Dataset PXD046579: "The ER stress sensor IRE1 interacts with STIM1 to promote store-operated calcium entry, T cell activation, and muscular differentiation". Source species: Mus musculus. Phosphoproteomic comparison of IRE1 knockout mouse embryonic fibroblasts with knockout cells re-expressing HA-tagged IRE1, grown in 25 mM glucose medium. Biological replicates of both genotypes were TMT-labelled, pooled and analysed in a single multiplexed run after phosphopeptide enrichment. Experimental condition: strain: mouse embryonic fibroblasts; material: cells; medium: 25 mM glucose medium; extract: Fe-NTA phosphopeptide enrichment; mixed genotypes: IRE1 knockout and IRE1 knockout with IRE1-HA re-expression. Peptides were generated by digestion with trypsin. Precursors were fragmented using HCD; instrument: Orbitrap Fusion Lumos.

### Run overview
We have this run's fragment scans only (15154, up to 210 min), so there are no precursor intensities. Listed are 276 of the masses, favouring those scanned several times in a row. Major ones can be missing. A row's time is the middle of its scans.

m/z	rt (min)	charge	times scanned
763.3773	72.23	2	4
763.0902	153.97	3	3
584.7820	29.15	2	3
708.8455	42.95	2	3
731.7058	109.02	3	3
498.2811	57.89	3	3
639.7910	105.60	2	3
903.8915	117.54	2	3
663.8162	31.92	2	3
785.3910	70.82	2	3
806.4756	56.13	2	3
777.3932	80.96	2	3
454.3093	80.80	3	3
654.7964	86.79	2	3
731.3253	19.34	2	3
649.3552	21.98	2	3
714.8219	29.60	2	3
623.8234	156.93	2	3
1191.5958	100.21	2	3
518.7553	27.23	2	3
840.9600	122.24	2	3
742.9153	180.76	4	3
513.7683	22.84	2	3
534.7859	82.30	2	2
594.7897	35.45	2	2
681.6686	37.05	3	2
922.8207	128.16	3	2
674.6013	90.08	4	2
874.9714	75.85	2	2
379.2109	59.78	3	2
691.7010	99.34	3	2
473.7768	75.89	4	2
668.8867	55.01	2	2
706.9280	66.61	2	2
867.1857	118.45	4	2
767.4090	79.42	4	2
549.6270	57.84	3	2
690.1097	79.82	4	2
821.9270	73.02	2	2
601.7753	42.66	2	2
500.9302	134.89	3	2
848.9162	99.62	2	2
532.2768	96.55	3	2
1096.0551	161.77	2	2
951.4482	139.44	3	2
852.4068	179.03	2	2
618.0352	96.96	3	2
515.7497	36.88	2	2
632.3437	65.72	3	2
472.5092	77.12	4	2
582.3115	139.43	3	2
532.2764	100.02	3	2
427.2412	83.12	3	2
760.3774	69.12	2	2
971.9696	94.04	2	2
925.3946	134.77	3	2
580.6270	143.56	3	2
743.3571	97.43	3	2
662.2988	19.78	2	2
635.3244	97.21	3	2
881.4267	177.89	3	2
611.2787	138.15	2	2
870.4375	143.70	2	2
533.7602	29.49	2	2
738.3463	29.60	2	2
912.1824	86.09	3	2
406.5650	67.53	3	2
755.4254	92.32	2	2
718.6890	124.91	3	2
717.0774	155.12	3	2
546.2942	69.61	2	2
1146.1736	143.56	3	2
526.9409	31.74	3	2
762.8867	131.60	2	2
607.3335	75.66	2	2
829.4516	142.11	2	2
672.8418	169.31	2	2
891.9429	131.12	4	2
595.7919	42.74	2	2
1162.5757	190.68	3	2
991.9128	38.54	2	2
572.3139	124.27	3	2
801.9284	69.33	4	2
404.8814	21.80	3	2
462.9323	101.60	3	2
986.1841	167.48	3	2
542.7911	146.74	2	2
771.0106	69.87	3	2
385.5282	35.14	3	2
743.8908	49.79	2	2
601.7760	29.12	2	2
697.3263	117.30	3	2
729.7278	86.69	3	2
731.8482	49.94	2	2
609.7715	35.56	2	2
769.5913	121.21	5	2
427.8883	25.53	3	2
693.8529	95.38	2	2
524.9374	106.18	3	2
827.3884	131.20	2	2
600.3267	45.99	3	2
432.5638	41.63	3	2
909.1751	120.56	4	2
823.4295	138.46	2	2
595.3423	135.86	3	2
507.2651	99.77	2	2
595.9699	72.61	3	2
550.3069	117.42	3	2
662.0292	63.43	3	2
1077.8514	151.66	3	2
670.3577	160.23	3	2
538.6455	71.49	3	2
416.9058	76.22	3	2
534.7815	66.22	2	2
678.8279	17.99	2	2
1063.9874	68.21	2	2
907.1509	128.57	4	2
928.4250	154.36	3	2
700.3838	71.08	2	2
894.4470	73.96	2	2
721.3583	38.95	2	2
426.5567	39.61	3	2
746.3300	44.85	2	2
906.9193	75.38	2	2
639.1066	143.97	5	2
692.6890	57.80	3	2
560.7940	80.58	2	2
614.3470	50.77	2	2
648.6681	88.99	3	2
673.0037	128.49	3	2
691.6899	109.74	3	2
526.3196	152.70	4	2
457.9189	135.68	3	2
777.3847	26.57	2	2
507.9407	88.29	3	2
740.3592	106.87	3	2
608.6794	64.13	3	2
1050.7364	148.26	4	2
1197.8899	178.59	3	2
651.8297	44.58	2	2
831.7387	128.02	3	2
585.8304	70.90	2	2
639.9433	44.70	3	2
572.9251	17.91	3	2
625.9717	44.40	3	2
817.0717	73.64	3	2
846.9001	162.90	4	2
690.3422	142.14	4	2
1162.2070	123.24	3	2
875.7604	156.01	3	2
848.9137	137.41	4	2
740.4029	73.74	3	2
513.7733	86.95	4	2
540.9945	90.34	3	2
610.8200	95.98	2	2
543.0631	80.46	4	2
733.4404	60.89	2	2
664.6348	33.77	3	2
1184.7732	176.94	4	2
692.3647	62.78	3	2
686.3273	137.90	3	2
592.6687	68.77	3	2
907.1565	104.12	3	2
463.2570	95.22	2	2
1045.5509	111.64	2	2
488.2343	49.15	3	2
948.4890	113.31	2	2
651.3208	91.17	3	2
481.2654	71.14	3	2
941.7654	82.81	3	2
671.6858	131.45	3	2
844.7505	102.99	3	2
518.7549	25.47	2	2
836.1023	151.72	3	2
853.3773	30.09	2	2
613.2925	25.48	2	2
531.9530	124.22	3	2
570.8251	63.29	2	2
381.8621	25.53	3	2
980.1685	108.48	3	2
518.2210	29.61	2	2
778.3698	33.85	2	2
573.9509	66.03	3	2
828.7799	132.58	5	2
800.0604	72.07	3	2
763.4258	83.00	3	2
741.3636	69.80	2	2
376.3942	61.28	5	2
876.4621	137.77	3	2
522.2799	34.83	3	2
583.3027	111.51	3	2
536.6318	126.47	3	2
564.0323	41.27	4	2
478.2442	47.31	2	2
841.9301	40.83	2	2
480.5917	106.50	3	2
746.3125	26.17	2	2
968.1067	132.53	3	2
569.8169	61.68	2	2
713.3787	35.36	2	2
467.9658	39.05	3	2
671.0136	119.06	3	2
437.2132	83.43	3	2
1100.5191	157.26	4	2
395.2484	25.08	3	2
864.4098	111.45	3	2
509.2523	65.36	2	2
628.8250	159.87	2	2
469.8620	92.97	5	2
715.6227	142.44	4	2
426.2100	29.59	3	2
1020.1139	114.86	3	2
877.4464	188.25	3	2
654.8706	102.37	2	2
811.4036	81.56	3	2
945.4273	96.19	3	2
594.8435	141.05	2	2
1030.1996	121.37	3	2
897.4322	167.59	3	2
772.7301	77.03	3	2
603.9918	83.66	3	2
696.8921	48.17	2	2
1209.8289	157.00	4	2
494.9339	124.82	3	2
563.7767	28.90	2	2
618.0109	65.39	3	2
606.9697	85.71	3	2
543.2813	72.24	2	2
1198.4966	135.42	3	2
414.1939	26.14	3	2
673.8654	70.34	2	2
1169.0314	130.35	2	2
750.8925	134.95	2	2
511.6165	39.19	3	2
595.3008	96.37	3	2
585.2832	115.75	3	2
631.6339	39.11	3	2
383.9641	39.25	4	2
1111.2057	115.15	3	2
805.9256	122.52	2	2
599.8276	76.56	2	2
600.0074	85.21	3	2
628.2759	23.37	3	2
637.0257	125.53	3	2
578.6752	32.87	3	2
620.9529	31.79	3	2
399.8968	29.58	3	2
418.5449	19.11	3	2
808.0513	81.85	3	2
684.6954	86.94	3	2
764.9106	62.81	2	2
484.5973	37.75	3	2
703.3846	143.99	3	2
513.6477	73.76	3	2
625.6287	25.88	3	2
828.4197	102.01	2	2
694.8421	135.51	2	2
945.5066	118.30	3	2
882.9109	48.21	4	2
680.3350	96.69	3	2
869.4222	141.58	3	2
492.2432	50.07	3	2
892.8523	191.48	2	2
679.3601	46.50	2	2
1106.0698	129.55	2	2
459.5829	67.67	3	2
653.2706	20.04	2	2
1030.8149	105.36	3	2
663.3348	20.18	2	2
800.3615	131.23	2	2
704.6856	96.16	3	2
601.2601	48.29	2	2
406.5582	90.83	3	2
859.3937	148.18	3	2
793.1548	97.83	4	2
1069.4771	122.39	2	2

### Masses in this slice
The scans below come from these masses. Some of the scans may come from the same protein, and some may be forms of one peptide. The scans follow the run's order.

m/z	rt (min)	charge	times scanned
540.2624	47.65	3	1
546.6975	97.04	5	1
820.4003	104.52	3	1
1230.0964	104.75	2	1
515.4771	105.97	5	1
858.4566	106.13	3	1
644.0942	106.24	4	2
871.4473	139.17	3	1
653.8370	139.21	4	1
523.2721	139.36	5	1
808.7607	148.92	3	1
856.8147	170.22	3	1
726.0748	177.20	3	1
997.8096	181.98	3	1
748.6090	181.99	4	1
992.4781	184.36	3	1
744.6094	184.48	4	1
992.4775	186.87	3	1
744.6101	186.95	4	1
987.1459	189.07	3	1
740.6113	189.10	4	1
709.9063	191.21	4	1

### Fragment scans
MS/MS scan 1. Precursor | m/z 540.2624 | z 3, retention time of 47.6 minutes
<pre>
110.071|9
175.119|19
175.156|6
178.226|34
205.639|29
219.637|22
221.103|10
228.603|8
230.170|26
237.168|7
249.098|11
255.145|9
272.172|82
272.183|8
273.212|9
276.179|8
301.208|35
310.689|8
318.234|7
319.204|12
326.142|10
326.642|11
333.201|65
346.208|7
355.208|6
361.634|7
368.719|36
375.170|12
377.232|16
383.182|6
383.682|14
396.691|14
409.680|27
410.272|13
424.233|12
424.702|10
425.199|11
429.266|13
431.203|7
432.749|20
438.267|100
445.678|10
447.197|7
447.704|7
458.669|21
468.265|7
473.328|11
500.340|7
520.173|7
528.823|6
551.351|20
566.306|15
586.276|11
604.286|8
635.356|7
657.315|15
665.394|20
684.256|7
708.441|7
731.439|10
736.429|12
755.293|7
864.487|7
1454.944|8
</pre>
Top candidate: (+229.16)-AHLNAQAAC(+57.02)T(+79.97)PR 0.99
From: Nestin (Nes, Q6P5H2)
Ions assigned:
m/z 438.267: b2+
m/z 272.172: y2+
m/z 333.201: b4++
m/z 368.719: b5++
m/z 301.208: b1+
m/z 230.170: intact tag
m/z 219.637: b2++
m/z 665.394: b4+
m/z 551.351: b3+
m/z 432.749: b6++
m/z 175.119: y1+
m/z 657.315: y6-H3PO4+
m/z 410.272: a2+
m/z 736.429: b5+
m/z 424.233: b6-NH3++
m/z 586.276: y5-H3PO4+
m/z 110.071: immonium H
m/z 273.212: a1+
m/z 255.145: y2-NH3+
m/z 276.179: b3++
m/z 755.293: y6+
m/z 684.256: y5+
m/z 864.487: b6+
m/z 708.441: a5+
m/z 468.265: b7++
m/z 355.208: y3-H3PO4+

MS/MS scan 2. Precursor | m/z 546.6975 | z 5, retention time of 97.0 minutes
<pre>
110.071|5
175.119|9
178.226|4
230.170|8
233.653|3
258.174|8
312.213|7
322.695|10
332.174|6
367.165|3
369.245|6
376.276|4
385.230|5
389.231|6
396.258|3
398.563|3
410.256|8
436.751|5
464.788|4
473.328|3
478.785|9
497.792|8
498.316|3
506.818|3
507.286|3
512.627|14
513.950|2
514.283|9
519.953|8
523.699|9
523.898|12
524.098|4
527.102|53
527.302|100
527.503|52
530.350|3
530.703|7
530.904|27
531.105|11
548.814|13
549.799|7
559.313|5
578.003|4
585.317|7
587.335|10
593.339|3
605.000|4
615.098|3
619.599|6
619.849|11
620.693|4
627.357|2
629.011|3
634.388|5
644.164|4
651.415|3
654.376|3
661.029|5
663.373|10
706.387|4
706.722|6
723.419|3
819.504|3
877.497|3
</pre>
Top candidate: (+229.16)-RPPAPAHAS(+79.97)PIRAPEVEELARR 0.99
From: Nestin (Nes, Q6P5H2)
Ions assigned:
m/z 527.302: prec-H3PO4^5 isotope
m/z 527.102: prec-H3PO4^5
m/z 527.503: prec-H3PO4^5 2nd isotope
m/z 512.627: y13+++
m/z 548.814: b9-H3PO4++
m/z 663.373: y11++
m/z 322.695: y5++
m/z 175.119: y1+
m/z 478.785: b7++
m/z 230.170: intact tag
m/z 410.256: b6++
m/z 258.174: y4++
m/z 549.799: y9++
m/z 585.317: y10++
m/z 110.071: immonium H
m/z 385.230: y3-NH3+
m/z 436.751: y7++
m/z 634.388: b4-NH3+
m/z 233.653: b2-NH3++
m/z 819.504: b6+
m/z 498.316: y4-NH3+
m/z 651.415: b4+
m/z 627.357: y5-NH3+

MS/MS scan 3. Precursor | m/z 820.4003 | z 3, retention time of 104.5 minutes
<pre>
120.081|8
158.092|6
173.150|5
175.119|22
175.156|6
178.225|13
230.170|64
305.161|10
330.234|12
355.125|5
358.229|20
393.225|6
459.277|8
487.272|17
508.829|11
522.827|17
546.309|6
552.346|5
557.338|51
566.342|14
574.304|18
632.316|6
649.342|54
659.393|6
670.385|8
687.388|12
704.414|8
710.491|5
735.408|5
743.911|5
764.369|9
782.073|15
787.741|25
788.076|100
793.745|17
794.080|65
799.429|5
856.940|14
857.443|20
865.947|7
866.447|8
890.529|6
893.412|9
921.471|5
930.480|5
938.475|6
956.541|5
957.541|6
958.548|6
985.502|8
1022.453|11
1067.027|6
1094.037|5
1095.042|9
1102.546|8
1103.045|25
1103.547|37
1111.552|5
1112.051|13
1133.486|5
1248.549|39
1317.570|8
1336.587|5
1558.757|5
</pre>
Top candidate: (+229.16)-QESLK(+229.16)S(+79.97)PEEEDQQAFR 0.99
From: Nestin (Nes, Q6P5H2)
Ions assigned:
m/z 230.170: intact tag
m/z 649.342: y5+
m/z 557.338: b6-H3PO4++
m/z 1248.549: y10+
m/z 787.741: prec-H3PO4+++
m/z 175.119: y1+
m/z 358.229: b1+
m/z 857.443: b11-H3PO4++ isotope
m/z 574.304: b3+
m/z 487.272: b2+
m/z 522.827: b5++
m/z 856.940: b11-H3PO4++
m/z 330.234: a1+
m/z 687.388: b4+
m/z 1022.453: y8+
m/z 305.161: y2-NH3+
m/z 764.369: y6+
m/z 893.412: y7+
m/z 459.277: a2+
m/z 120.081: immonium F
m/z 1317.570: y11-H3PO4+
m/z 670.385: b8-H3PO4++
m/z 158.092: y1-NH3+
m/z 659.393: a4+
m/z 632.316: y5-NH3+
m/z 546.309: a3+
m/z 393.225: y3+
m/z 799.429: b10-H3PO4++
m/z 1133.486: y9-H2O+

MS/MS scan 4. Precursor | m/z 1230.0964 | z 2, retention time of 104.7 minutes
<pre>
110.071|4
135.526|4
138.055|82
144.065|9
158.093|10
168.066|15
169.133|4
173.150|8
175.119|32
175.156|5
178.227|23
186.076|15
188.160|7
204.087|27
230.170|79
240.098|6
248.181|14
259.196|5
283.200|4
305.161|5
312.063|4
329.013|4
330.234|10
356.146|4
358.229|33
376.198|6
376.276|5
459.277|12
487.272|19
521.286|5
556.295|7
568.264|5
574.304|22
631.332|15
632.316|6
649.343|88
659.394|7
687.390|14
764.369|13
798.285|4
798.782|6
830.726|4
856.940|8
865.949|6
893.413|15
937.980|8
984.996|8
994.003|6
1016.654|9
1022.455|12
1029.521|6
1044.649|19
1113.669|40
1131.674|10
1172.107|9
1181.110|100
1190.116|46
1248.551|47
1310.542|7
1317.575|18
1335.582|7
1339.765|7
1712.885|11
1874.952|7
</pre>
Same neutral mass as scan 3, in a different charge state and at about the same time. Shared peaks include scan 3's b3+, b4+, y1+, y5+, y6+, y7+, y8+ and y10+.
Top candidate: (+229.16)-QESLK(+229.16)S(+79.97)PEEEDQQAFR 0.99
From: Nestin (Nes, Q6P5H2)
Ions assigned:
m/z 1181.110: prec-H3PO4++
m/z 649.343: y5+
m/z 230.170: intact tag
m/z 1248.551: y10+
m/z 1113.669: b6-H3PO4+
m/z 358.229: b1+
m/z 175.119: y1+
m/z 574.304: b3+
m/z 1044.649: b5+
m/z 487.272: b2+
m/z 1317.575: y11-H3PO4+
m/z 893.413: y7+
m/z 687.390: b4+
m/z 764.369: y6+
m/z 459.277: a2+
m/z 1022.455: y8+
m/z 1712.885: b11-H3PO4+
m/z 330.234: a1+
m/z 158.093: y1-NH3+
m/z 1016.654: a5+
m/z 937.980: y14-H3PO4++
m/z 984.996: b13-H3PO4++
m/z 856.940: b11-H3PO4++
m/z 659.394: a4+
m/z 556.295: b3-H2O+
m/z 1339.765: b8-H3PO4+
m/z 1874.952: y14-H3PO4+
m/z 376.198: y3-NH3+
m/z 632.316: y5-NH3+
m/z 305.161: y2-NH3+
m/z 521.286: y4+
m/z 356.146: int PEE

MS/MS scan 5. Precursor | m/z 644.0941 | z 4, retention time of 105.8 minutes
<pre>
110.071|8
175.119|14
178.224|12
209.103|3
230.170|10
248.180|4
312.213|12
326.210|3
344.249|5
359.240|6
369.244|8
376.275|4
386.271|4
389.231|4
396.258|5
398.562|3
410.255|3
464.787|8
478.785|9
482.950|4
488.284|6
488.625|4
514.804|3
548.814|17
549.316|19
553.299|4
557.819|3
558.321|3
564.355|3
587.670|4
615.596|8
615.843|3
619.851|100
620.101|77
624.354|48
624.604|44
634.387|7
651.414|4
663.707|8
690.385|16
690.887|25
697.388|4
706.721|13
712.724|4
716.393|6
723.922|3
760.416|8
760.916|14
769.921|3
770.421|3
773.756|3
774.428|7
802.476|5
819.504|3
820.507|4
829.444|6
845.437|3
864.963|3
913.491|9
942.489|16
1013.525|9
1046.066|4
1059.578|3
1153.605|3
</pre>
Relative to scan 2, this peptide measures about 156.10 Da lighter. Shared peaks include that scan's b4+, b6+, b6++, b7++ and y1+.
Top candidate: (+229.16)-RPPAPAHAS(+79.97)PIRAPEVEELAR 0.99
From: Nestin (Nes, Q6P5H2)
Ions assigned:
m/z 690.887: y12++ isotope
m/z 549.316: b9-H3PO4++ isotope
m/z 548.814: b9-H3PO4++
m/z 690.385: y12++
m/z 942.489: y8+
m/z 175.119: y1+
m/z 760.916: y14-H3PO4++ isotope
m/z 230.170: intact tag
m/z 478.785: b7++
m/z 1013.525: y9+
m/z 110.071: immonium H
m/z 760.416: y14-H3PO4++
m/z 634.387: b4-NH3+
m/z 359.240: y3+
m/z 716.393: y6+
m/z 488.284: y4+
m/z 802.476: b6-NH3+
m/z 386.271: b1+
m/z 651.414: b4+
m/z 845.437: y7+
m/z 819.504: b6+
m/z 326.210: b4++
m/z 410.255: b6++
m/z 864.963: b14++

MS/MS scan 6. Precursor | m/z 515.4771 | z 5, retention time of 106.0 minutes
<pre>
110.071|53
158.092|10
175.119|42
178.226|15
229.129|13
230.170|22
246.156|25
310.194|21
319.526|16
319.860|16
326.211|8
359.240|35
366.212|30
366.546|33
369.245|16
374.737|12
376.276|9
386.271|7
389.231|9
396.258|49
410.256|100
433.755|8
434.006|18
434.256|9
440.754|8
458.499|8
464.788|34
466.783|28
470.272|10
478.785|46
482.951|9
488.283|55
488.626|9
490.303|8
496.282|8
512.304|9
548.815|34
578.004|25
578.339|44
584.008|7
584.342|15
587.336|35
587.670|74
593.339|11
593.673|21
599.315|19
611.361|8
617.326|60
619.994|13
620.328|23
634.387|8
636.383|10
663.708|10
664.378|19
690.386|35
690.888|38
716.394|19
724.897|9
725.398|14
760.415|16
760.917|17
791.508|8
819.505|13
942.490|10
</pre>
The same neutral mass as scan 5, in a different charge state and at about the same time. The peaks in common include scan 5's b6++, b7++, y1+, y3+, y4+, y6+, y8+ and y12++.
Top candidate: (+229.16)-RPPAPAHAS(+79.97)PIRAPEVEELAR 0.99
From: Nestin (Nes, Q6P5H2)
Ions assigned:
m/z 410.256: b6++
m/z 617.326: y5+
m/z 488.283: y4+
m/z 110.071: immonium H
m/z 478.785: b7++
m/z 175.119: y1+
m/z 690.888: y12++ isotope
m/z 690.386: y12++
m/z 359.240: y3+
m/z 548.815: b9-H3PO4++
m/z 246.156: y2+
m/z 620.328: b15+++ isotope
m/z 230.170: intact tag
m/z 664.378: int PIRAPE
m/z 716.394: y6+
m/z 599.315: y5-H2O+
m/z 760.917: y14-H3PO4++ isotope
m/z 319.860: b7+++ isotope
m/z 760.415: y14-H3PO4++
m/z 319.526: b7+++
m/z 725.398: y13-H3PO4++ isotope
m/z 819.505: b6+
m/z 229.129: y2-NH3+
m/z 619.994: b15+++
m/z 374.737: b5++
m/z 942.490: y8+
m/z 158.092: y1-NH3+
m/z 470.272: y4-H2O+
m/z 724.897: y13-H3PO4++
m/z 326.211: b4++
m/z 634.387: b4-NH3+
m/z 791.508: a6+
m/z 386.271: b1+

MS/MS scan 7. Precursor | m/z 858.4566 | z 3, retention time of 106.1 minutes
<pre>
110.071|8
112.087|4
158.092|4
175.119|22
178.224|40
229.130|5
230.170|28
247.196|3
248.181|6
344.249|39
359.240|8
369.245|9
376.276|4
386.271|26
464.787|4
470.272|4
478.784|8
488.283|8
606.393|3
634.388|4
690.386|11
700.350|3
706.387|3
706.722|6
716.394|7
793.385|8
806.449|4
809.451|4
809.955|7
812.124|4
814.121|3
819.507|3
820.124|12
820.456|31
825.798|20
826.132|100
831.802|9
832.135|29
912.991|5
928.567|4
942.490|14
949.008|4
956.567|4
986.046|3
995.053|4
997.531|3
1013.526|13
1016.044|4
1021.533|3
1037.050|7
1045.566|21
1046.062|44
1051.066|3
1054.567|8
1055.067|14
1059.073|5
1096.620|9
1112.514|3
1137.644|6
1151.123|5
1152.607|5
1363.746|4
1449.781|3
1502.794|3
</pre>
The same neutral mass as scan 5, in a different charge state and at about the same time. Shared peaks include that scan's b7++, y1+, y3+, y4+, y6+, y8+, y9+ and y12++.
Top candidate: (+229.16)-RPPAPAHAS(+79.97)PIRAPEVEELAR 0.99
From: Nestin (Nes, Q6P5H2)
Ions assigned:
m/z 1046.062: y20-H3PO4++ isotope
m/z 230.170: intact tag
m/z 386.271: b1+
m/z 175.119: y1+
m/z 1045.566: y20-H3PO4++
m/z 825.798: prec-H3PO4+++
m/z 942.490: y8+
m/z 1013.526: y9+
m/z 690.386: y12++
m/z 1096.620: b9-H3PO4+
m/z 478.784: b7++
m/z 488.283: y4+
m/z 359.240: y3+
m/z 110.071: immonium H
m/z 716.394: y6+
m/z 1152.607: y10-NH3+
m/z 912.991: y17-H3PO4++
m/z 1059.073: b18-H3PO4++
m/z 229.130: y2-NH3+
m/z 634.388: b4-NH3+
m/z 470.272: y4-H2O+
m/z 158.092: y1-NH3+
m/z 928.567: a7+
m/z 112.087: immonium R-NH3
m/z 956.567: b7+
m/z 819.507: b6+

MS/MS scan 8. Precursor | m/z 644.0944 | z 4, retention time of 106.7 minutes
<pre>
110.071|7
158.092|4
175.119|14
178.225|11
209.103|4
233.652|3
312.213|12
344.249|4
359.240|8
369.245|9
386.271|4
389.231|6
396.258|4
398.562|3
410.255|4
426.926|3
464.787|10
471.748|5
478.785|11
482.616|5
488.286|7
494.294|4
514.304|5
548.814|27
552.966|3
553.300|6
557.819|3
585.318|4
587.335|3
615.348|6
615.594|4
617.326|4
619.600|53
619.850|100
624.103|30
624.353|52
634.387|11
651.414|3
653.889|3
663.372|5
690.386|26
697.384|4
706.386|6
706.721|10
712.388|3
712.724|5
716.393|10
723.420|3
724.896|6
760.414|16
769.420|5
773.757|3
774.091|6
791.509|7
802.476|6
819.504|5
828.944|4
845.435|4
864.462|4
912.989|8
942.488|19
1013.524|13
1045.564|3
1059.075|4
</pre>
Same neutral mass as scan 7, in a different charge state. The peaks in common include that scan's b7++, y1+, y3+, y4+, y6+, y8+, y9+ and y12++.
Top candidate: (+229.16)-RPPAPAHAS(+79.97)PIRAPEVEELAR 0.99
From: Nestin (Nes, Q6P5H2)
Ions assigned:
m/z 619.850: prec-H3PO4++++ isotope
m/z 619.600: prec-H3PO4++++
m/z 548.814: b9-H3PO4++
m/z 690.386: y12++
m/z 942.488: y8+
m/z 760.414: y14-H3PO4++
m/z 175.119: y1+
m/z 1013.524: y9+
m/z 478.785: b7++
m/z 634.387: b4-NH3+
m/z 716.393: y6+
m/z 912.989: y17-H3PO4++
m/z 359.240: y3+
m/z 110.071: immonium H
m/z 488.286: y4+
m/z 791.509: a6+
m/z 802.476: b6-NH3+
m/z 724.896: y13-H3PO4++
m/z 514.304: b8++
m/z 819.504: b6+
m/z 471.748: y8++
m/z 864.462: y16-H3PO4++
m/z 828.944: y15-H3PO4++
m/z 410.255: b6++
m/z 1059.075: b18-H3PO4++
m/z 209.103: int AH
m/z 845.435: y7+
m/z 585.318: y10++
m/z 158.092: y1-NH3+
m/z 386.271: b1+
m/z 617.326: y5+
m/z 651.414: b4+
m/z 653.889: b11-H3PO4++
m/z 233.652: b2-NH3++
m/z 1045.564: y20-H3PO4++

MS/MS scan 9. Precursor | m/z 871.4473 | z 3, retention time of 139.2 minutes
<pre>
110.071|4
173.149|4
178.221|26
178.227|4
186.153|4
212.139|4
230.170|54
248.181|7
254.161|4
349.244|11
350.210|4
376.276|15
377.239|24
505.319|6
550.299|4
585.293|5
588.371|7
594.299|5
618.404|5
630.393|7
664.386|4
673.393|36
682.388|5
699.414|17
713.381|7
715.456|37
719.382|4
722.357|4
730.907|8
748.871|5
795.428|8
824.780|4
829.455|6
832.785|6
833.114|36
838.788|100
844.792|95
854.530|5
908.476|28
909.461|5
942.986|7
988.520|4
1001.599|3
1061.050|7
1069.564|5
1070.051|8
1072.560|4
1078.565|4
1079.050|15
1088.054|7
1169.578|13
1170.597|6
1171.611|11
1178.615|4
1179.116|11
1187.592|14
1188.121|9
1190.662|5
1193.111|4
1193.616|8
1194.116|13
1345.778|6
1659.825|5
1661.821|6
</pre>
Top candidate: (+229.16)-FPRS(+79.97)PEEDQQAFRPLEK(+229.16) 0.99
From: Nestin (Nes, Q6P5H2)
Ions assigned:
m/z 838.788: prec-H3PO4+++
m/z 230.170: intact tag
m/z 715.456: y4+
m/z 673.393: y9++
m/z 908.476: y13++
m/z 377.239: b1+
m/z 699.414: b4-H3PO4+
m/z 376.276: y1+
m/z 1169.578: b8-H3PO4+
m/z 349.244: a1+
m/z 730.907: y10++
m/z 1070.051: b16-H3PO4++
m/z 795.428: y11++
m/z 630.393: b3+
m/z 942.986: y14-H3PO4++
m/z 1345.778: y9+
m/z 505.319: y2+
m/z 1069.564: y16-H3PO4++
m/z 618.404: y3+
m/z 585.293: b8-H3PO4++
m/z 748.871: b11-H3PO4++
m/z 854.530: y5-NH3+
m/z 350.210: b4-H3PO4++
m/z 664.386: y9-H2O++
m/z 254.161: int PR
m/z 1001.599: y6-NH3+

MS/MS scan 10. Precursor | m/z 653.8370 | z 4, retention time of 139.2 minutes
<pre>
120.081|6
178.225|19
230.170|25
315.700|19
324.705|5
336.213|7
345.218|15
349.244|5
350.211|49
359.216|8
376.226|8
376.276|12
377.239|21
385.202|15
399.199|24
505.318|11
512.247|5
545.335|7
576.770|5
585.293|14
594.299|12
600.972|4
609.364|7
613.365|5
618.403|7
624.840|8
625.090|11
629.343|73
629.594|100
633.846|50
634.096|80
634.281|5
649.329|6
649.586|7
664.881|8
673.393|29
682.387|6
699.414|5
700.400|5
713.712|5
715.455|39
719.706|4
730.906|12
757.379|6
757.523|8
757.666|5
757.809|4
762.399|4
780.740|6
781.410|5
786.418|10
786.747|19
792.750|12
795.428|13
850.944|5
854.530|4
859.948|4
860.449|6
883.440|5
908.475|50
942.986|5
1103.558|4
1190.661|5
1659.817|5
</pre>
Same neutral mass as scan 9, at another charge and at about the same time. Shared peaks include that scan's y1+, y2+, y3+, y4+, y9++, y10++, y11++ and y13++.
Top candidate: (+229.16)-FPRS(+79.97)PEEDQQAFRPLEK(+229.16) 0.99
From: Nestin (Nes, Q6P5H2)
Ions assigned:
m/z 629.594: prec-H3PO4++++ isotope
m/z 629.343: prec-H3PO4++++
m/z 908.475: y13++
m/z 350.211: b4-H3PO4++
m/z 715.455: y4+
m/z 673.393: y9++
m/z 230.170: intact tag
m/z 399.199: b4++
m/z 377.239: b1+
m/z 315.700: b3++
m/z 585.293: b8-H3PO4++
m/z 795.428: y11++
m/z 376.276: y1+
m/z 730.906: y10++
m/z 505.318: y2+
m/z 786.418: y11-H2O++
m/z 664.881: y9-NH3++
m/z 609.364: y8++
m/z 649.586: prec-NH3++++
m/z 618.403: y3+
m/z 545.335: y7++
m/z 860.449: y12++ isotope
m/z 120.081: immonium F
m/z 649.329: prec-H2O++++
m/z 634.281: b8++
m/z 942.986: y14-H3PO4++
m/z 349.244: a1+
m/z 576.770: b7++
m/z 512.247: b6++
m/z 613.365: b3-NH3+
m/z 699.414: b4-H3PO4+
m/z 850.944: y12-H2O++
m/z 854.530: y5-NH3+
m/z 859.948: y12++

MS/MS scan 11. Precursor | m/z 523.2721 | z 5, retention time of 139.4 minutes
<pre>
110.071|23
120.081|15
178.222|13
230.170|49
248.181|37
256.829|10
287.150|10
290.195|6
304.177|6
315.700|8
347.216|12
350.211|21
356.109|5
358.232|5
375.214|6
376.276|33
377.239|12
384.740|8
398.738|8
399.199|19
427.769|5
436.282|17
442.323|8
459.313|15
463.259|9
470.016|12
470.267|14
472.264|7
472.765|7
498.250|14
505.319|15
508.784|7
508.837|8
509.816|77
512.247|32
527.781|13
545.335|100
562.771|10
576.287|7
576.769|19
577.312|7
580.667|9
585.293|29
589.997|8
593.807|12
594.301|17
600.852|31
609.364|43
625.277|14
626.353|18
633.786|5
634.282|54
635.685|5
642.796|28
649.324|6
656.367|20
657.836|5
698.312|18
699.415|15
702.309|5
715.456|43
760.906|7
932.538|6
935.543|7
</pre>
The same neutral mass as scan 9, in a different charge state and at about the same time. Recurring here: scan 9's b1+, y1+, y2+ and y4+.
Top candidate: (+229.16)-FPRS(+79.97)PEEDQQAFRPLEK(+229.16) 0.99
From: Nestin (Nes, Q6P5H2)
Ions assigned:
m/z 545.335: y7++
m/z 509.816: y6++
m/z 634.282: b8++
m/z 230.170: intact tag
m/z 715.456: y4+
m/z 609.364: y8++
m/z 376.276: y1+
m/z 512.247: b6++
m/z 600.852: y8-NH3++
m/z 585.293: b8-H3PO4++
m/z 350.211: b4-H3PO4++
m/z 576.769: b7++
m/z 399.199: b4++
m/z 698.312: b9++
m/z 436.282: y5++
m/z 505.319: y2+
m/z 699.415: b4-H3PO4+
m/z 120.081: immonium F
m/z 625.277: b8-H2O++
m/z 527.781: b7-H3PO4++
m/z 377.239: b1+
m/z 463.259: b6-H3PO4++
m/z 398.738: b5-H3PO4++
m/z 315.700: b3++
m/z 472.264: int AFRP
m/z 649.324: b9-H3PO4++
m/z 304.177: int FR
m/z 375.214: int AFR
m/z 427.769: y5-NH3++
m/z 358.232: y4++

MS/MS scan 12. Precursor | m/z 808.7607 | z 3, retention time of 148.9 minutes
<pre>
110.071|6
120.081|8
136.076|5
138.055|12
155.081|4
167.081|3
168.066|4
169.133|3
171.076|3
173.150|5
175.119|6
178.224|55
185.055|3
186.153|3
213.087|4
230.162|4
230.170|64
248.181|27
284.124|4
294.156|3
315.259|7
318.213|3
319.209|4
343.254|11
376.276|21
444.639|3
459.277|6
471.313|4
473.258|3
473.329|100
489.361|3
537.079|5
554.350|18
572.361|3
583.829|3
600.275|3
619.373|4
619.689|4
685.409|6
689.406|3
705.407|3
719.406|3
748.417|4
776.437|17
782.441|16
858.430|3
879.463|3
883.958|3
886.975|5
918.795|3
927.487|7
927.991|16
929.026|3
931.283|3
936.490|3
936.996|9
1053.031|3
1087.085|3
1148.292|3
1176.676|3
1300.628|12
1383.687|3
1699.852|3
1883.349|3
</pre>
Top candidate: (+229.16)-LQT(+79.97)PGRSSQASLGFPDPK(+229.16) 0.65; (+229.16)-LQTPGRS(+79.97)SQASLGFPDPK(+229.16) 0.10; (+229.16)-LQTPGRSS(+79.97)QASLGFPDPK(+229.16) 0.10
From: Nestin (Nes, Q6P5H2)
Ions assigned, assuming the first:
m/z 473.329: y2+
m/z 230.170: intact tag
m/z 376.276: y1+
m/z 554.350: b3-H3PO4+
m/z 927.991: b16-H3PO4++ isotope
m/z 343.254: b1+
m/z 120.081: immonium F
m/z 315.259: a1+
m/z 927.487: b16-H3PO4++
m/z 685.409: y4+
m/z 886.975: y15++
m/z 471.313: b2+
m/z 719.406: b12-H3PO4++
m/z 583.829: b9-H3PO4++

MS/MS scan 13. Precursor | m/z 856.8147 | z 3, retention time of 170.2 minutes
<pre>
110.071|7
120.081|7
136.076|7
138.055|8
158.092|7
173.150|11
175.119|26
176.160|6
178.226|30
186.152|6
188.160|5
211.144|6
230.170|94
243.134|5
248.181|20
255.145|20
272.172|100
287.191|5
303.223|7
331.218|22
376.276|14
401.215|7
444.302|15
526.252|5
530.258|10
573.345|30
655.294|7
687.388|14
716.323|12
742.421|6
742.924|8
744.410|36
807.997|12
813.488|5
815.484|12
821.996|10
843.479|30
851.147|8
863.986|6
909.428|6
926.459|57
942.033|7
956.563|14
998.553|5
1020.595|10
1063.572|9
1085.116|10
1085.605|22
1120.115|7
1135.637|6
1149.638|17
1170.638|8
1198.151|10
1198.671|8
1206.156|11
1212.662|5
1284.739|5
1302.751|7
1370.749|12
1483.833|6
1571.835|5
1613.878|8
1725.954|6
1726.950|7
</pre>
Top candidate: (+229.16)-TLENGVLELSK(+229.16)PLGEEEPR 0.99
From: Nestin (Nes, Q6P5H2)
Ions assigned:
m/z 272.172: y2+
m/z 230.170: intact tag
m/z 926.459: y8+
m/z 744.410: b5+
m/z 843.479: b6+
m/z 573.345: b3+
m/z 175.119: y1+
m/z 1085.605: b8+
m/z 331.218: b1+
m/z 255.145: y2-NH3+
m/z 444.302: b2+
m/z 687.388: b4+
m/z 956.563: b7+
m/z 1370.749: y10+
m/z 716.323: y6+
m/z 815.484: a6+
m/z 821.996: b11++
m/z 530.258: y4+
m/z 742.924: y11++ isotope
m/z 851.147: prec-NH3+++
m/z 1726.950: y13+ isotope
m/z 303.223: a1+
m/z 401.215: y3+
m/z 655.294: int PLGEEE
m/z 158.092: y1-NH3+
m/z 1483.833: y11+
m/z 742.421: y11++
m/z 909.428: y8-NH3+
m/z 1725.954: y13+
m/z 211.144: int PL
m/z 813.488: b11-NH3++
m/z 998.553: y16++
m/z 243.134: int LE
m/z 526.252: int PLGEE

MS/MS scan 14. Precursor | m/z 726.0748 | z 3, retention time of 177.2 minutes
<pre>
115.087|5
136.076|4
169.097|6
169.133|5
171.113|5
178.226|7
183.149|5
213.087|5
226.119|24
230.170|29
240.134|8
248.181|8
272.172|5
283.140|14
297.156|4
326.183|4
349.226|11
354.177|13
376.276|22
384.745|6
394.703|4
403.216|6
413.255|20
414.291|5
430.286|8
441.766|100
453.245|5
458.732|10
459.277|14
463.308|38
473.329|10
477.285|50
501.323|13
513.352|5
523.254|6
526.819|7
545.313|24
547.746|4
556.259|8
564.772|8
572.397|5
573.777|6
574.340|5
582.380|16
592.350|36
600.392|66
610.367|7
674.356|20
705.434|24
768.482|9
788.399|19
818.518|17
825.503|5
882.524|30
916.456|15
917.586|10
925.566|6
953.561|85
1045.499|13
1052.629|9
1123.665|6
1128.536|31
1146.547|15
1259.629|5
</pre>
Top candidate: (+229.16)-SLDENQETIVLLESK(+229.16) 0.99
From: Nestin (Nes, Q6P5H2)
Ions assigned:
m/z 463.308: y2+
m/z 592.350: y3+
m/z 1128.536: b8-H2O+
m/z 230.170: intact tag
m/z 545.313: b3+
m/z 705.434: y4+
m/z 376.276: y1+
m/z 674.356: b4+
m/z 788.399: b5+
m/z 818.518: y5+
m/z 916.456: b6+
m/z 1146.547: b8+
m/z 1045.499: b7+
m/z 917.586: y6+
m/z 430.286: b2+
m/z 1259.629: b9+
m/z 574.340: y3-H2O+

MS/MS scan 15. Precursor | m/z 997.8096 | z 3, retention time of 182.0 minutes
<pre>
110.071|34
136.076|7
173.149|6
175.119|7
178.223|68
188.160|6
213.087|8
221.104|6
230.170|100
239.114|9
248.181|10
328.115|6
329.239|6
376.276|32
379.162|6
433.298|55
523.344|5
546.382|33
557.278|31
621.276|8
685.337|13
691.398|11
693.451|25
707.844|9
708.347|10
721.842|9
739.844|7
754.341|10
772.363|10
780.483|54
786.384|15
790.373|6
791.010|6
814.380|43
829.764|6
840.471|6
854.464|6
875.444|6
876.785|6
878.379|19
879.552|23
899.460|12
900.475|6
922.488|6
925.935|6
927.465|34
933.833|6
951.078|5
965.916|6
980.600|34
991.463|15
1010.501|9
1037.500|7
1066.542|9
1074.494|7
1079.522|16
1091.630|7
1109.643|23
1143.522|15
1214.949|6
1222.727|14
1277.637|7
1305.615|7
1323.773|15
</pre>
Top candidate: (+229.16)-M(+15.99)EDQELM(+15.99)S(+79.97)PEHTLETVSFLGK(+229.16) 0.99
From: Nestin (Nes, Q6P5H2)
Ions assigned:
m/z 230.170: intact tag
m/z 433.298: y2+
m/z 780.483: y5+
m/z 814.380: b5-CH4SO+
m/z 927.465: y14++
m/z 110.071: immonium H
m/z 980.600: y7+
m/z 546.382: y3+
m/z 376.276: y1+
m/z 557.278: b3-CH4SO+
m/z 693.451: y4+
m/z 879.552: y6+
m/z 1109.643: y8+
m/z 878.379: b5+
m/z 1323.773: y10+
m/z 991.463: b6+
m/z 1222.727: y9+
m/z 685.337: b4-CH4SO+
m/z 239.114: int HT
m/z 621.276: b3+
m/z 1091.630: y8-H2O+
m/z 1074.494: b7-CH4SO+
m/z 221.104: int HT-H2O

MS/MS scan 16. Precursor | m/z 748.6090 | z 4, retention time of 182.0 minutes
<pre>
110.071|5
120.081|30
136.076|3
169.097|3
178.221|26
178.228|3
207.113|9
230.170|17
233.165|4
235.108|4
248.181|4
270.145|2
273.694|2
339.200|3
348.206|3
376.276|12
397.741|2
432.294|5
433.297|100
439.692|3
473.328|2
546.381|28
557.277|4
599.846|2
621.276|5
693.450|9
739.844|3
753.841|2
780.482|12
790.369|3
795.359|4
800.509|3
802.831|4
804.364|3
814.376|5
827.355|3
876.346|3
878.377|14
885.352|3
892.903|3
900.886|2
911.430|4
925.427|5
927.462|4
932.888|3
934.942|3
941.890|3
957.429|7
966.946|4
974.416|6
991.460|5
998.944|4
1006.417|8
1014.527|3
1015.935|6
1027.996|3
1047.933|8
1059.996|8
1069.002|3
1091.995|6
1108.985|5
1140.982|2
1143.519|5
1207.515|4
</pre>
The same neutral mass as scan 15, at another charge and at about the same time. The peaks in common include scan 15's b5+, b6+, y1+, y2+, y3+, y4+, y5+ and y14++.
Top candidate: (+229.16)-M(+15.99)EDQELM(+15.99)S(+79.97)PEHTLETVSFLGK(+229.16) 0.95; (+229.16)-M(+15.99)EDQELM(+15.99)SPEHT(+79.97)LETVSFLGK(+229.16) 0.05
From: Nestin (Nes, Q6P5H2)
Ions assigned, assuming the first:
m/z 433.297: y2+
m/z 120.081: immonium F
m/z 546.381: y3+
m/z 230.170: intact tag
m/z 878.377: b5+
m/z 780.482: y5+
m/z 376.276: y1+
m/z 693.450: y4+
m/z 207.113: int SF-CO
m/z 1006.417: b14++
m/z 1047.933: b15-H2O++
m/z 957.429: b14-H3PO4++
m/z 621.276: b3+
m/z 814.376: b5-CH4SO+
m/z 110.071: immonium H
m/z 991.460: b6+
m/z 927.462: y14++
m/z 1207.515: b8-H3PO4+
m/z 235.108: int SF
m/z 557.277: b3-CH4SO+
m/z 932.888: b13-H2O++
m/z 876.346: b12-H2O++
m/z 941.890: b13++
m/z 892.903: b13-H3PO4++
m/z 885.352: b12++
m/z 1140.982: b17-H2O++
m/z 273.694: y3++

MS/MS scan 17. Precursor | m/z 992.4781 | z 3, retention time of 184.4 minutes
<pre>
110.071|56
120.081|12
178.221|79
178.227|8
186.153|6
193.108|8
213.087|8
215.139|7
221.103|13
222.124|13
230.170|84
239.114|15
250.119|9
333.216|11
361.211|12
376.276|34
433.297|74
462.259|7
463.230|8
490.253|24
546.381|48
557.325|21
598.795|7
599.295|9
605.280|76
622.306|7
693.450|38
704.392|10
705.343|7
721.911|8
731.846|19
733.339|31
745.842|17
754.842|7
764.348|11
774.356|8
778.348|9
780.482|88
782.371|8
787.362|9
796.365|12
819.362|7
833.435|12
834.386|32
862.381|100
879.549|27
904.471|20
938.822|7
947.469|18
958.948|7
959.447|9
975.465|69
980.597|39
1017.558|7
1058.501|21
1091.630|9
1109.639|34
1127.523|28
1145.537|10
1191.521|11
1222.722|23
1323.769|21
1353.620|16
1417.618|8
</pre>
Against scan 16, the neutral mass is about 15.99 Da lighter. Recurring here: that scan's y1+, y2+, y3+, y4+ and y5+. Moved by the same mass: scan 16's b3+ to 605.280, b5+ to 862.381, b6+ to 975.465.
Top candidate: (+229.16)-MEDQELM(+15.99)S(+79.97)PEHTLETVSFLGK(+229.16) 0.98
From: Nestin (Nes, Q6P5H2)
Ions assigned:
m/z 862.381: b5+
m/z 780.482: y5+
m/z 230.170: intact tag
m/z 605.280: b3+
m/z 433.297: y2+
m/z 975.465: b6+
m/z 110.071: immonium H
m/z 546.381: y3+
m/z 980.597: y7+
m/z 693.450: y4+
m/z 376.276: y1+
m/z 1109.639: y8+
m/z 834.386: a5+
m/z 733.339: b4+
m/z 879.549: y6+
m/z 490.253: b2+
m/z 1222.722: y9+
m/z 1323.769: y10+
m/z 1058.501: b7-CH4SO+
m/z 947.469: a6+
m/z 239.114: int HT
m/z 221.103: int HT-H2O
m/z 120.081: immonium F
m/z 361.211: b1+
m/z 1191.521: b8-H3PO4+
m/z 333.216: a1+
m/z 1091.630: y8-H2O+
m/z 1417.618: b10-H3PO4+
m/z 721.911: y11-H2O++
m/z 462.259: a2+
m/z 215.139: int TL
m/z 705.343: a4+

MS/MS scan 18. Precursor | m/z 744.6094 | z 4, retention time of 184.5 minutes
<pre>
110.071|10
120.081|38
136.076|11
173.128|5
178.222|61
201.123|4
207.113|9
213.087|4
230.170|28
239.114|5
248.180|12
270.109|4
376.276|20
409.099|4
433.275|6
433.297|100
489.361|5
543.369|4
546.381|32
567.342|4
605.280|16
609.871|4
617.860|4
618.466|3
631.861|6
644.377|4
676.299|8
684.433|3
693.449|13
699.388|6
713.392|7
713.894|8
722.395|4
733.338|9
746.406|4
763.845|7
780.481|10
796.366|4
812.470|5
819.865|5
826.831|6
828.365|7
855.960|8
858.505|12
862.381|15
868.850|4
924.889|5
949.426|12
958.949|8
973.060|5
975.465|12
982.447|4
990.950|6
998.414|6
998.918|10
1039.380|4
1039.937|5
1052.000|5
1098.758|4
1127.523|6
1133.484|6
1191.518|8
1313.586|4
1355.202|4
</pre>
Same neutral mass as scan 17, at another charge and at about the same time. Recurring here: scan 17's b4+, b5+, b6+, y1+, y2+, y3+, y4+ and y5+.
Top candidate: (+229.16)-MEDQELM(+15.99)S(+79.97)PEHTLETVSFLGK(+229.16) 0.98
From: Nestin (Nes, Q6P5H2)
Ions assigned:
m/z 433.297: y2+
m/z 120.081: immonium F
m/z 546.381: y3+
m/z 230.170: intact tag
m/z 376.276: y1+
m/z 605.280: b3+
m/z 862.381: b5+
m/z 693.449: y4+
m/z 949.426: b14-H3PO4++
m/z 975.465: b6+
m/z 110.071: immonium H
m/z 780.481: y5+
m/z 998.918: b14++ isotope
m/z 733.338: b4+
m/z 1191.518: b8-H3PO4+
m/z 828.365: b12-H3PO4++
m/z 998.414: b14++
m/z 1133.484: b17-NH3++
m/z 826.831: b11++
m/z 924.889: b13-H2O++
m/z 1039.937: b15-H2O++
m/z 239.114: int HT
m/z 173.128: int TV-CO
m/z 201.123: int TV

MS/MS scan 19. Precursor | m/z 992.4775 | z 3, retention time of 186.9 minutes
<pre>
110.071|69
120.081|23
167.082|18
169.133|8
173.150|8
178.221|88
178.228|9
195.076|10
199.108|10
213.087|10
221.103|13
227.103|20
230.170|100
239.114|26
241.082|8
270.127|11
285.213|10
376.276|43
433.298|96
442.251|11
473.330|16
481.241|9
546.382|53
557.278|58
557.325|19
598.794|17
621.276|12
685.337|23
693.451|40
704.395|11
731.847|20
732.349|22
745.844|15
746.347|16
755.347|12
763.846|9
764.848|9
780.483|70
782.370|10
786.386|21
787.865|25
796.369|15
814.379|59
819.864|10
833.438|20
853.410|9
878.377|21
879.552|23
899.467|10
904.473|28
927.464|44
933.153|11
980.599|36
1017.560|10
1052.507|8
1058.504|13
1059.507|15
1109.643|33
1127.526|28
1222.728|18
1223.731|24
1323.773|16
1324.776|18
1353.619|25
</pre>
The same precursor as scan 17, but 3 min later. A modification may sit on another residue here, which would move the fragments between the two sites. Shared peaks include that scan's y3+, y4+, y5+, y6+, y7+, y8+, y9+ and y10+.
Top candidate: (+229.16)-M(+15.99)EDQELMS(+79.97)PEHTLETVSFLGK(+229.16) 0.98
From: Nestin (Nes, Q6P5H2)
Ions assigned:
m/z 230.170: intact tag
m/z 433.298: y2+
m/z 780.483: y5+
m/z 110.071: immonium H
m/z 814.379: b5-CH4SO+
m/z 557.278: b3-CH4SO+
m/z 546.382: y3+
m/z 927.464: y14++
m/z 376.276: y1+
m/z 693.451: y4+
m/z 980.599: y7+
m/z 1109.643: y8+
m/z 1223.731: y9+ isotope
m/z 685.337: b4-CH4SO+
m/z 879.552: y6+
m/z 120.081: immonium F
m/z 878.377: b5+
m/z 1324.776: y10+ isotope
m/z 1222.728: y9+
m/z 1323.773: y10+
m/z 1059.507: b7-CH4SO+ isotope
m/z 1058.504: b7-CH4SO+
m/z 621.276: b3+
m/z 442.251: b2-CH4SO+
m/z 481.241: int EHTL

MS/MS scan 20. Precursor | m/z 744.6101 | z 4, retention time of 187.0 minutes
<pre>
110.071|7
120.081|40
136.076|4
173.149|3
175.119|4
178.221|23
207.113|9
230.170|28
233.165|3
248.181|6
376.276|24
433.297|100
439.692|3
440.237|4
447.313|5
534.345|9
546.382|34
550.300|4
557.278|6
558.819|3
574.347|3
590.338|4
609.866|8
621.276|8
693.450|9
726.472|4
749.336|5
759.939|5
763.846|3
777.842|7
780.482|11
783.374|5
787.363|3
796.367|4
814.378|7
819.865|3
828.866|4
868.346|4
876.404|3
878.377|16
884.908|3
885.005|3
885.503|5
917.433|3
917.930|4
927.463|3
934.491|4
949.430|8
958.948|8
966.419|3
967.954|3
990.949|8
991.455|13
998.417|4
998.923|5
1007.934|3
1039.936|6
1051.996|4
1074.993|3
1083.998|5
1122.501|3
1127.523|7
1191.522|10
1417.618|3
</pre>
The same neutral mass as scan 19, in a different charge state and at about the same time. Recurring here: scan 19's b3+, b5+, y1+, y2+, y3+, y4+, y5+ and y14++.
Top candidate: (+229.16)-M(+15.99)EDQELMS(+79.97)PEHTLETVSFLGK(+229.16) 0.98
From: Nestin (Nes, Q6P5H2)
Ions assigned:
m/z 433.297: y2+
m/z 120.081: immonium F
m/z 546.382: y3+
m/z 230.170: intact tag
m/z 376.276: y1+
m/z 878.377: b5+
m/z 991.455: b6+
m/z 780.482: y5+
m/z 1191.522: b8-H3PO4+
m/z 693.450: y4+
m/z 621.276: b3+
m/z 949.430: b14-H3PO4++
m/z 110.071: immonium H
m/z 777.842: b11-H3PO4++
m/z 814.378: b5-CH4SO+
m/z 1039.936: b15-H2O++
m/z 557.278: b3-CH4SO+
m/z 998.923: b14++ isotope
m/z 749.336: b4+
m/z 998.417: b14++
m/z 868.346: b12-H2O++
m/z 927.463: y14++
m/z 884.908: b13-H3PO4++
m/z 1417.618: b10-H3PO4+
m/z 1122.501: b7+

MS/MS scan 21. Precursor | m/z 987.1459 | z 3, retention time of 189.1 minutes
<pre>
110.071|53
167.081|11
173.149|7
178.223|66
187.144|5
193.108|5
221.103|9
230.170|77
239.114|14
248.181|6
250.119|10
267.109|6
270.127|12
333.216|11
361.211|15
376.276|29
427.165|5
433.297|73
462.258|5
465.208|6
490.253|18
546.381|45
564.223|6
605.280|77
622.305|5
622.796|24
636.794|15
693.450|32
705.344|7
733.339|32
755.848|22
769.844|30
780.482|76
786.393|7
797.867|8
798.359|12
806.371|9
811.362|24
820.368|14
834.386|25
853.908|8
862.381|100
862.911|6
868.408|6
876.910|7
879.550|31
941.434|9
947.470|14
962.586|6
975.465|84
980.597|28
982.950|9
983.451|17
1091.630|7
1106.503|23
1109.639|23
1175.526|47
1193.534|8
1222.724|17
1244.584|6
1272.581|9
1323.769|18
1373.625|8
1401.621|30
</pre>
Compared with scan 18, this peptide measures about 15.99 Da lighter. Recurring here: that scan's b4+, b5+, b6+, y1+, y2+, y3+, y4+ and y5+.
Top candidate: (+229.16)-MEDQELMS(+79.97)PEHTLETVSFLGK(+229.16) 0.99
From: Nestin (Nes, Q6P5H2)
Ions assigned:
m/z 862.381: b5+
m/z 975.465: b6+
m/z 605.280: b3+
m/z 230.170: intact tag
m/z 780.482: y5+
m/z 433.297: y2+
m/z 110.071: immonium H
m/z 1175.526: b8-H3PO4+
m/z 546.381: y3+
m/z 693.450: y4+
m/z 733.339: b4+
m/z 879.550: y6+
m/z 769.844: b11-H3PO4++
m/z 1401.621: b10-H3PO4+
m/z 376.276: y1+
m/z 980.597: y7+
m/z 834.386: a5+
m/z 1109.639: y8+
m/z 1106.503: b7+
m/z 1323.769: y10+
m/z 490.253: b2+
m/z 1222.724: y9+
m/z 361.211: b1+
m/z 239.114: int HT
m/z 820.368: b12-H3PO4++
m/z 947.470: a6+
m/z 333.216: a1+
m/z 941.434: b14-H3PO4++
m/z 221.103: int HT-H2O
m/z 1272.581: b9-H3PO4+
m/z 705.344: a4+
m/z 876.910: b13-H3PO4++
m/z 1091.630: y8-H2O+
m/z 267.109: int EH
m/z 962.586: y7-H2O+
m/z 465.208: int PEHT
m/z 462.258: a2+

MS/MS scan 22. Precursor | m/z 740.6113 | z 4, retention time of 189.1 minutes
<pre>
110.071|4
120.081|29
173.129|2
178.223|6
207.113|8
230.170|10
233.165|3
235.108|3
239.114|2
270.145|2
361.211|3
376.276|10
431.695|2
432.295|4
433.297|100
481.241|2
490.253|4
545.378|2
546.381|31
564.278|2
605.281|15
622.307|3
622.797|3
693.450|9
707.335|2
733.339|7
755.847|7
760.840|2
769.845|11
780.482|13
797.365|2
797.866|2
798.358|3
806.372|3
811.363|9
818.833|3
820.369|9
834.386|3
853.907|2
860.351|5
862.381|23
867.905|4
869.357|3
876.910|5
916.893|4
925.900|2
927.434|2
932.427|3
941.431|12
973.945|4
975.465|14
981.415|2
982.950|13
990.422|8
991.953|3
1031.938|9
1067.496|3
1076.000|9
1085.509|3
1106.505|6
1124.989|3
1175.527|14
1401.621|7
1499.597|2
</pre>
The same neutral mass as scan 21, in a different charge state and at about the same time. Shared peaks include that scan's b5+, b6+, b7+, y1+, y2+, y3+, y4+ and y5+.
Top candidate: (+229.16)-MEDQELMS(+79.97)PEHTLETVSFLGK(+229.16) 0.99
From: Nestin (Nes, Q6P5H2)
Ions assigned:
m/z 433.297: y2+
m/z 546.381: y3+
m/z 120.081: immonium F
m/z 862.381: b5+
m/z 605.281: b3+
m/z 1175.527: b8-H3PO4+
m/z 975.465: b6+
m/z 780.482: y5+
m/z 941.431: b14-H3PO4++
m/z 769.845: b11-H3PO4++
m/z 230.170: intact tag
m/z 376.276: y1+
m/z 820.369: b12-H3PO4++
m/z 1031.938: b15-H2O++
m/z 693.450: y4+
m/z 207.113: int SF-CO
m/z 990.422: b14++
m/z 1401.621: b10-H3PO4+
m/z 733.339: b4+
m/z 1106.505: b7+
m/z 876.910: b13-H3PO4++
m/z 860.351: b12-H2O++
m/z 110.071: immonium H
m/z 490.253: b2+
m/z 916.893: b13-H2O++
m/z 361.211: b1+
m/z 834.386: a5+
m/z 818.833: b11++
m/z 235.108: int SF
m/z 991.953: b15-H3PO4++
m/z 869.357: b12++
m/z 1124.989: b17-H2O++
m/z 925.900: b13++
m/z 239.114: int HT
m/z 1499.597: b10+
m/z 707.335: int PEHTLE
m/z 481.241: int EHTL
m/z 981.415: b14-H2O++

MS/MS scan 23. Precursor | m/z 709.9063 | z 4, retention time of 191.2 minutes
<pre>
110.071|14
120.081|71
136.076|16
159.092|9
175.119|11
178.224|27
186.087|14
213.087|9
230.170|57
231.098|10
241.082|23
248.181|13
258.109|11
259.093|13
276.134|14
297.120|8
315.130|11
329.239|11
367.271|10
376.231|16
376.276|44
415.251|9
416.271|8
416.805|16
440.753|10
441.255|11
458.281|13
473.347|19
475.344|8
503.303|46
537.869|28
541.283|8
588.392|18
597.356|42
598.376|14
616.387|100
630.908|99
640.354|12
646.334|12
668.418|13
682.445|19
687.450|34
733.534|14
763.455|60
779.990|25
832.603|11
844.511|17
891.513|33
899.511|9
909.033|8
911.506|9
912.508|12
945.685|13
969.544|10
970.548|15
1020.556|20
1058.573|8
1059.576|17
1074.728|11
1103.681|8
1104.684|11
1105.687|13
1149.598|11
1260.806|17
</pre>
Top candidate: (+229.16)-VSSIFQEEEGQIWELVK(+229.16)K(+229.16) 0.99
From: Nestin (Nes, Q6P5H2)
Ions assigned:
m/z 616.387: b4+
m/z 630.908: y6++
m/z 120.081: immonium F
m/z 763.455: b5+
m/z 230.170: intact tag
m/z 503.303: b3+
m/z 376.276: y1+
m/z 687.450: y7++
m/z 891.513: b6+
m/z 537.869: y5++
m/z 779.990: y9++
m/z 241.082: int EE-H2O
m/z 1020.556: b7+
m/z 473.347: y4++
m/z 588.392: a4+
m/z 1260.806: y6+
m/z 844.511: y10++
m/z 416.805: y3++
m/z 276.134: int FQ
m/z 598.376: b4-H2O+
m/z 186.087: int GQ
m/z 733.534: y2+
m/z 259.093: int EE
m/z 945.685: y4+
m/z 329.239: b1+
m/z 832.603: y3+
m/z 1149.598: b8+
m/z 258.109: int QE
m/z 315.130: int EGQ
m/z 1074.728: y5+
m/z 367.271: y2++
m/z 231.098: int EE-CO
m/z 159.092: immonium W
m/z 416.271: b2+
m/z 909.033: y11++
m/z 297.120: int EGQ-H2O

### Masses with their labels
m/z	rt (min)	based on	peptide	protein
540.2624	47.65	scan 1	(+229.16)-AHLNAQAAC(+57.02)T(+79.97)PR	Nes
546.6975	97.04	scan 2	(+229.16)-RPPAPAHAS(+79.97)PIRAPEVEELARR	Nes
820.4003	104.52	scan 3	(+229.16)-QESLK(+229.16)S(+79.97)PEEEDQQAFR	Nes
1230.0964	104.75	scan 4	(+229.16)-QESLK(+229.16)S(+79.97)PEEEDQQAFR	Nes
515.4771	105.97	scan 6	(+229.16)-RPPAPAHAS(+79.97)PIRAPEVEELAR	Nes
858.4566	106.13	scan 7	(+229.16)-RPPAPAHAS(+79.97)PIRAPEVEELAR	Nes
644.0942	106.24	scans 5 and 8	(+229.16)-RPPAPAHAS(+79.97)PIRAPEVEELAR	Nes
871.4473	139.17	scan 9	(+229.16)-FPRS(+79.97)PEEDQQAFRPLEK(+229.16)	Nes
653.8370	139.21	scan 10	(+229.16)-FPRS(+79.97)PEEDQQAFRPLEK(+229.16)	Nes
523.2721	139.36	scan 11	(+229.16)-FPRS(+79.97)PEEDQQAFRPLEK(+229.16)	Nes
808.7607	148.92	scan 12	(+229.16)-LQT(+79.97)PGRSSQASLGFPDPK(+229.16) (site uncertain)	Nes
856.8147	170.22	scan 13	(+229.16)-TLENGVLELSK(+229.16)PLGEEEPR	Nes
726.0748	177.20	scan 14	(+229.16)-SLDENQETIVLLESK(+229.16)	Nes
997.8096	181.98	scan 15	(+229.16)-M(+15.99)EDQELM(+15.99)S(+79.97)PEHTLETVSFLGK(+229.16)	Nes
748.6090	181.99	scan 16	(+229.16)-M(+15.99)EDQELM(+15.99)S(+79.97)PEHTLETVSFLGK(+229.16) (site uncertain)	Nes
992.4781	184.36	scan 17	(+229.16)-MEDQELM(+15.99)S(+79.97)PEHTLETVSFLGK(+229.16)	Nes
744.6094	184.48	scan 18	(+229.16)-MEDQELM(+15.99)S(+79.97)PEHTLETVSFLGK(+229.16)	Nes
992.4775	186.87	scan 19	(+229.16)-M(+15.99)EDQELMS(+79.97)PEHTLETVSFLGK(+229.16)	Nes
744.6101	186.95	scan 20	(+229.16)-M(+15.99)EDQELMS(+79.97)PEHTLETVSFLGK(+229.16)	Nes
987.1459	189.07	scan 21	(+229.16)-MEDQELMS(+79.97)PEHTLETVSFLGK(+229.16)	Nes
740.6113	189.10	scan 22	(+229.16)-MEDQELMS(+79.97)PEHTLETVSFLGK(+229.16)	Nes
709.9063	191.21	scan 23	(+229.16)-VSSIFQEEEGQIWELVK(+229.16)K(+229.16)	Nes

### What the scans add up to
- Scans 1, 2, 3, 4, 5, 6, 7, 8, 9, 10, 11, 12, 13, 14, 15, 16, 17, 18, 19, 20, 21, 22 and 23: 10 peptides of Nestin (Nes, Q6P5H2). These scans cover residues 149-182, 314-331, 483-500, 597-636, 685-701, 726-741 and 841-855 of its 1864 residues.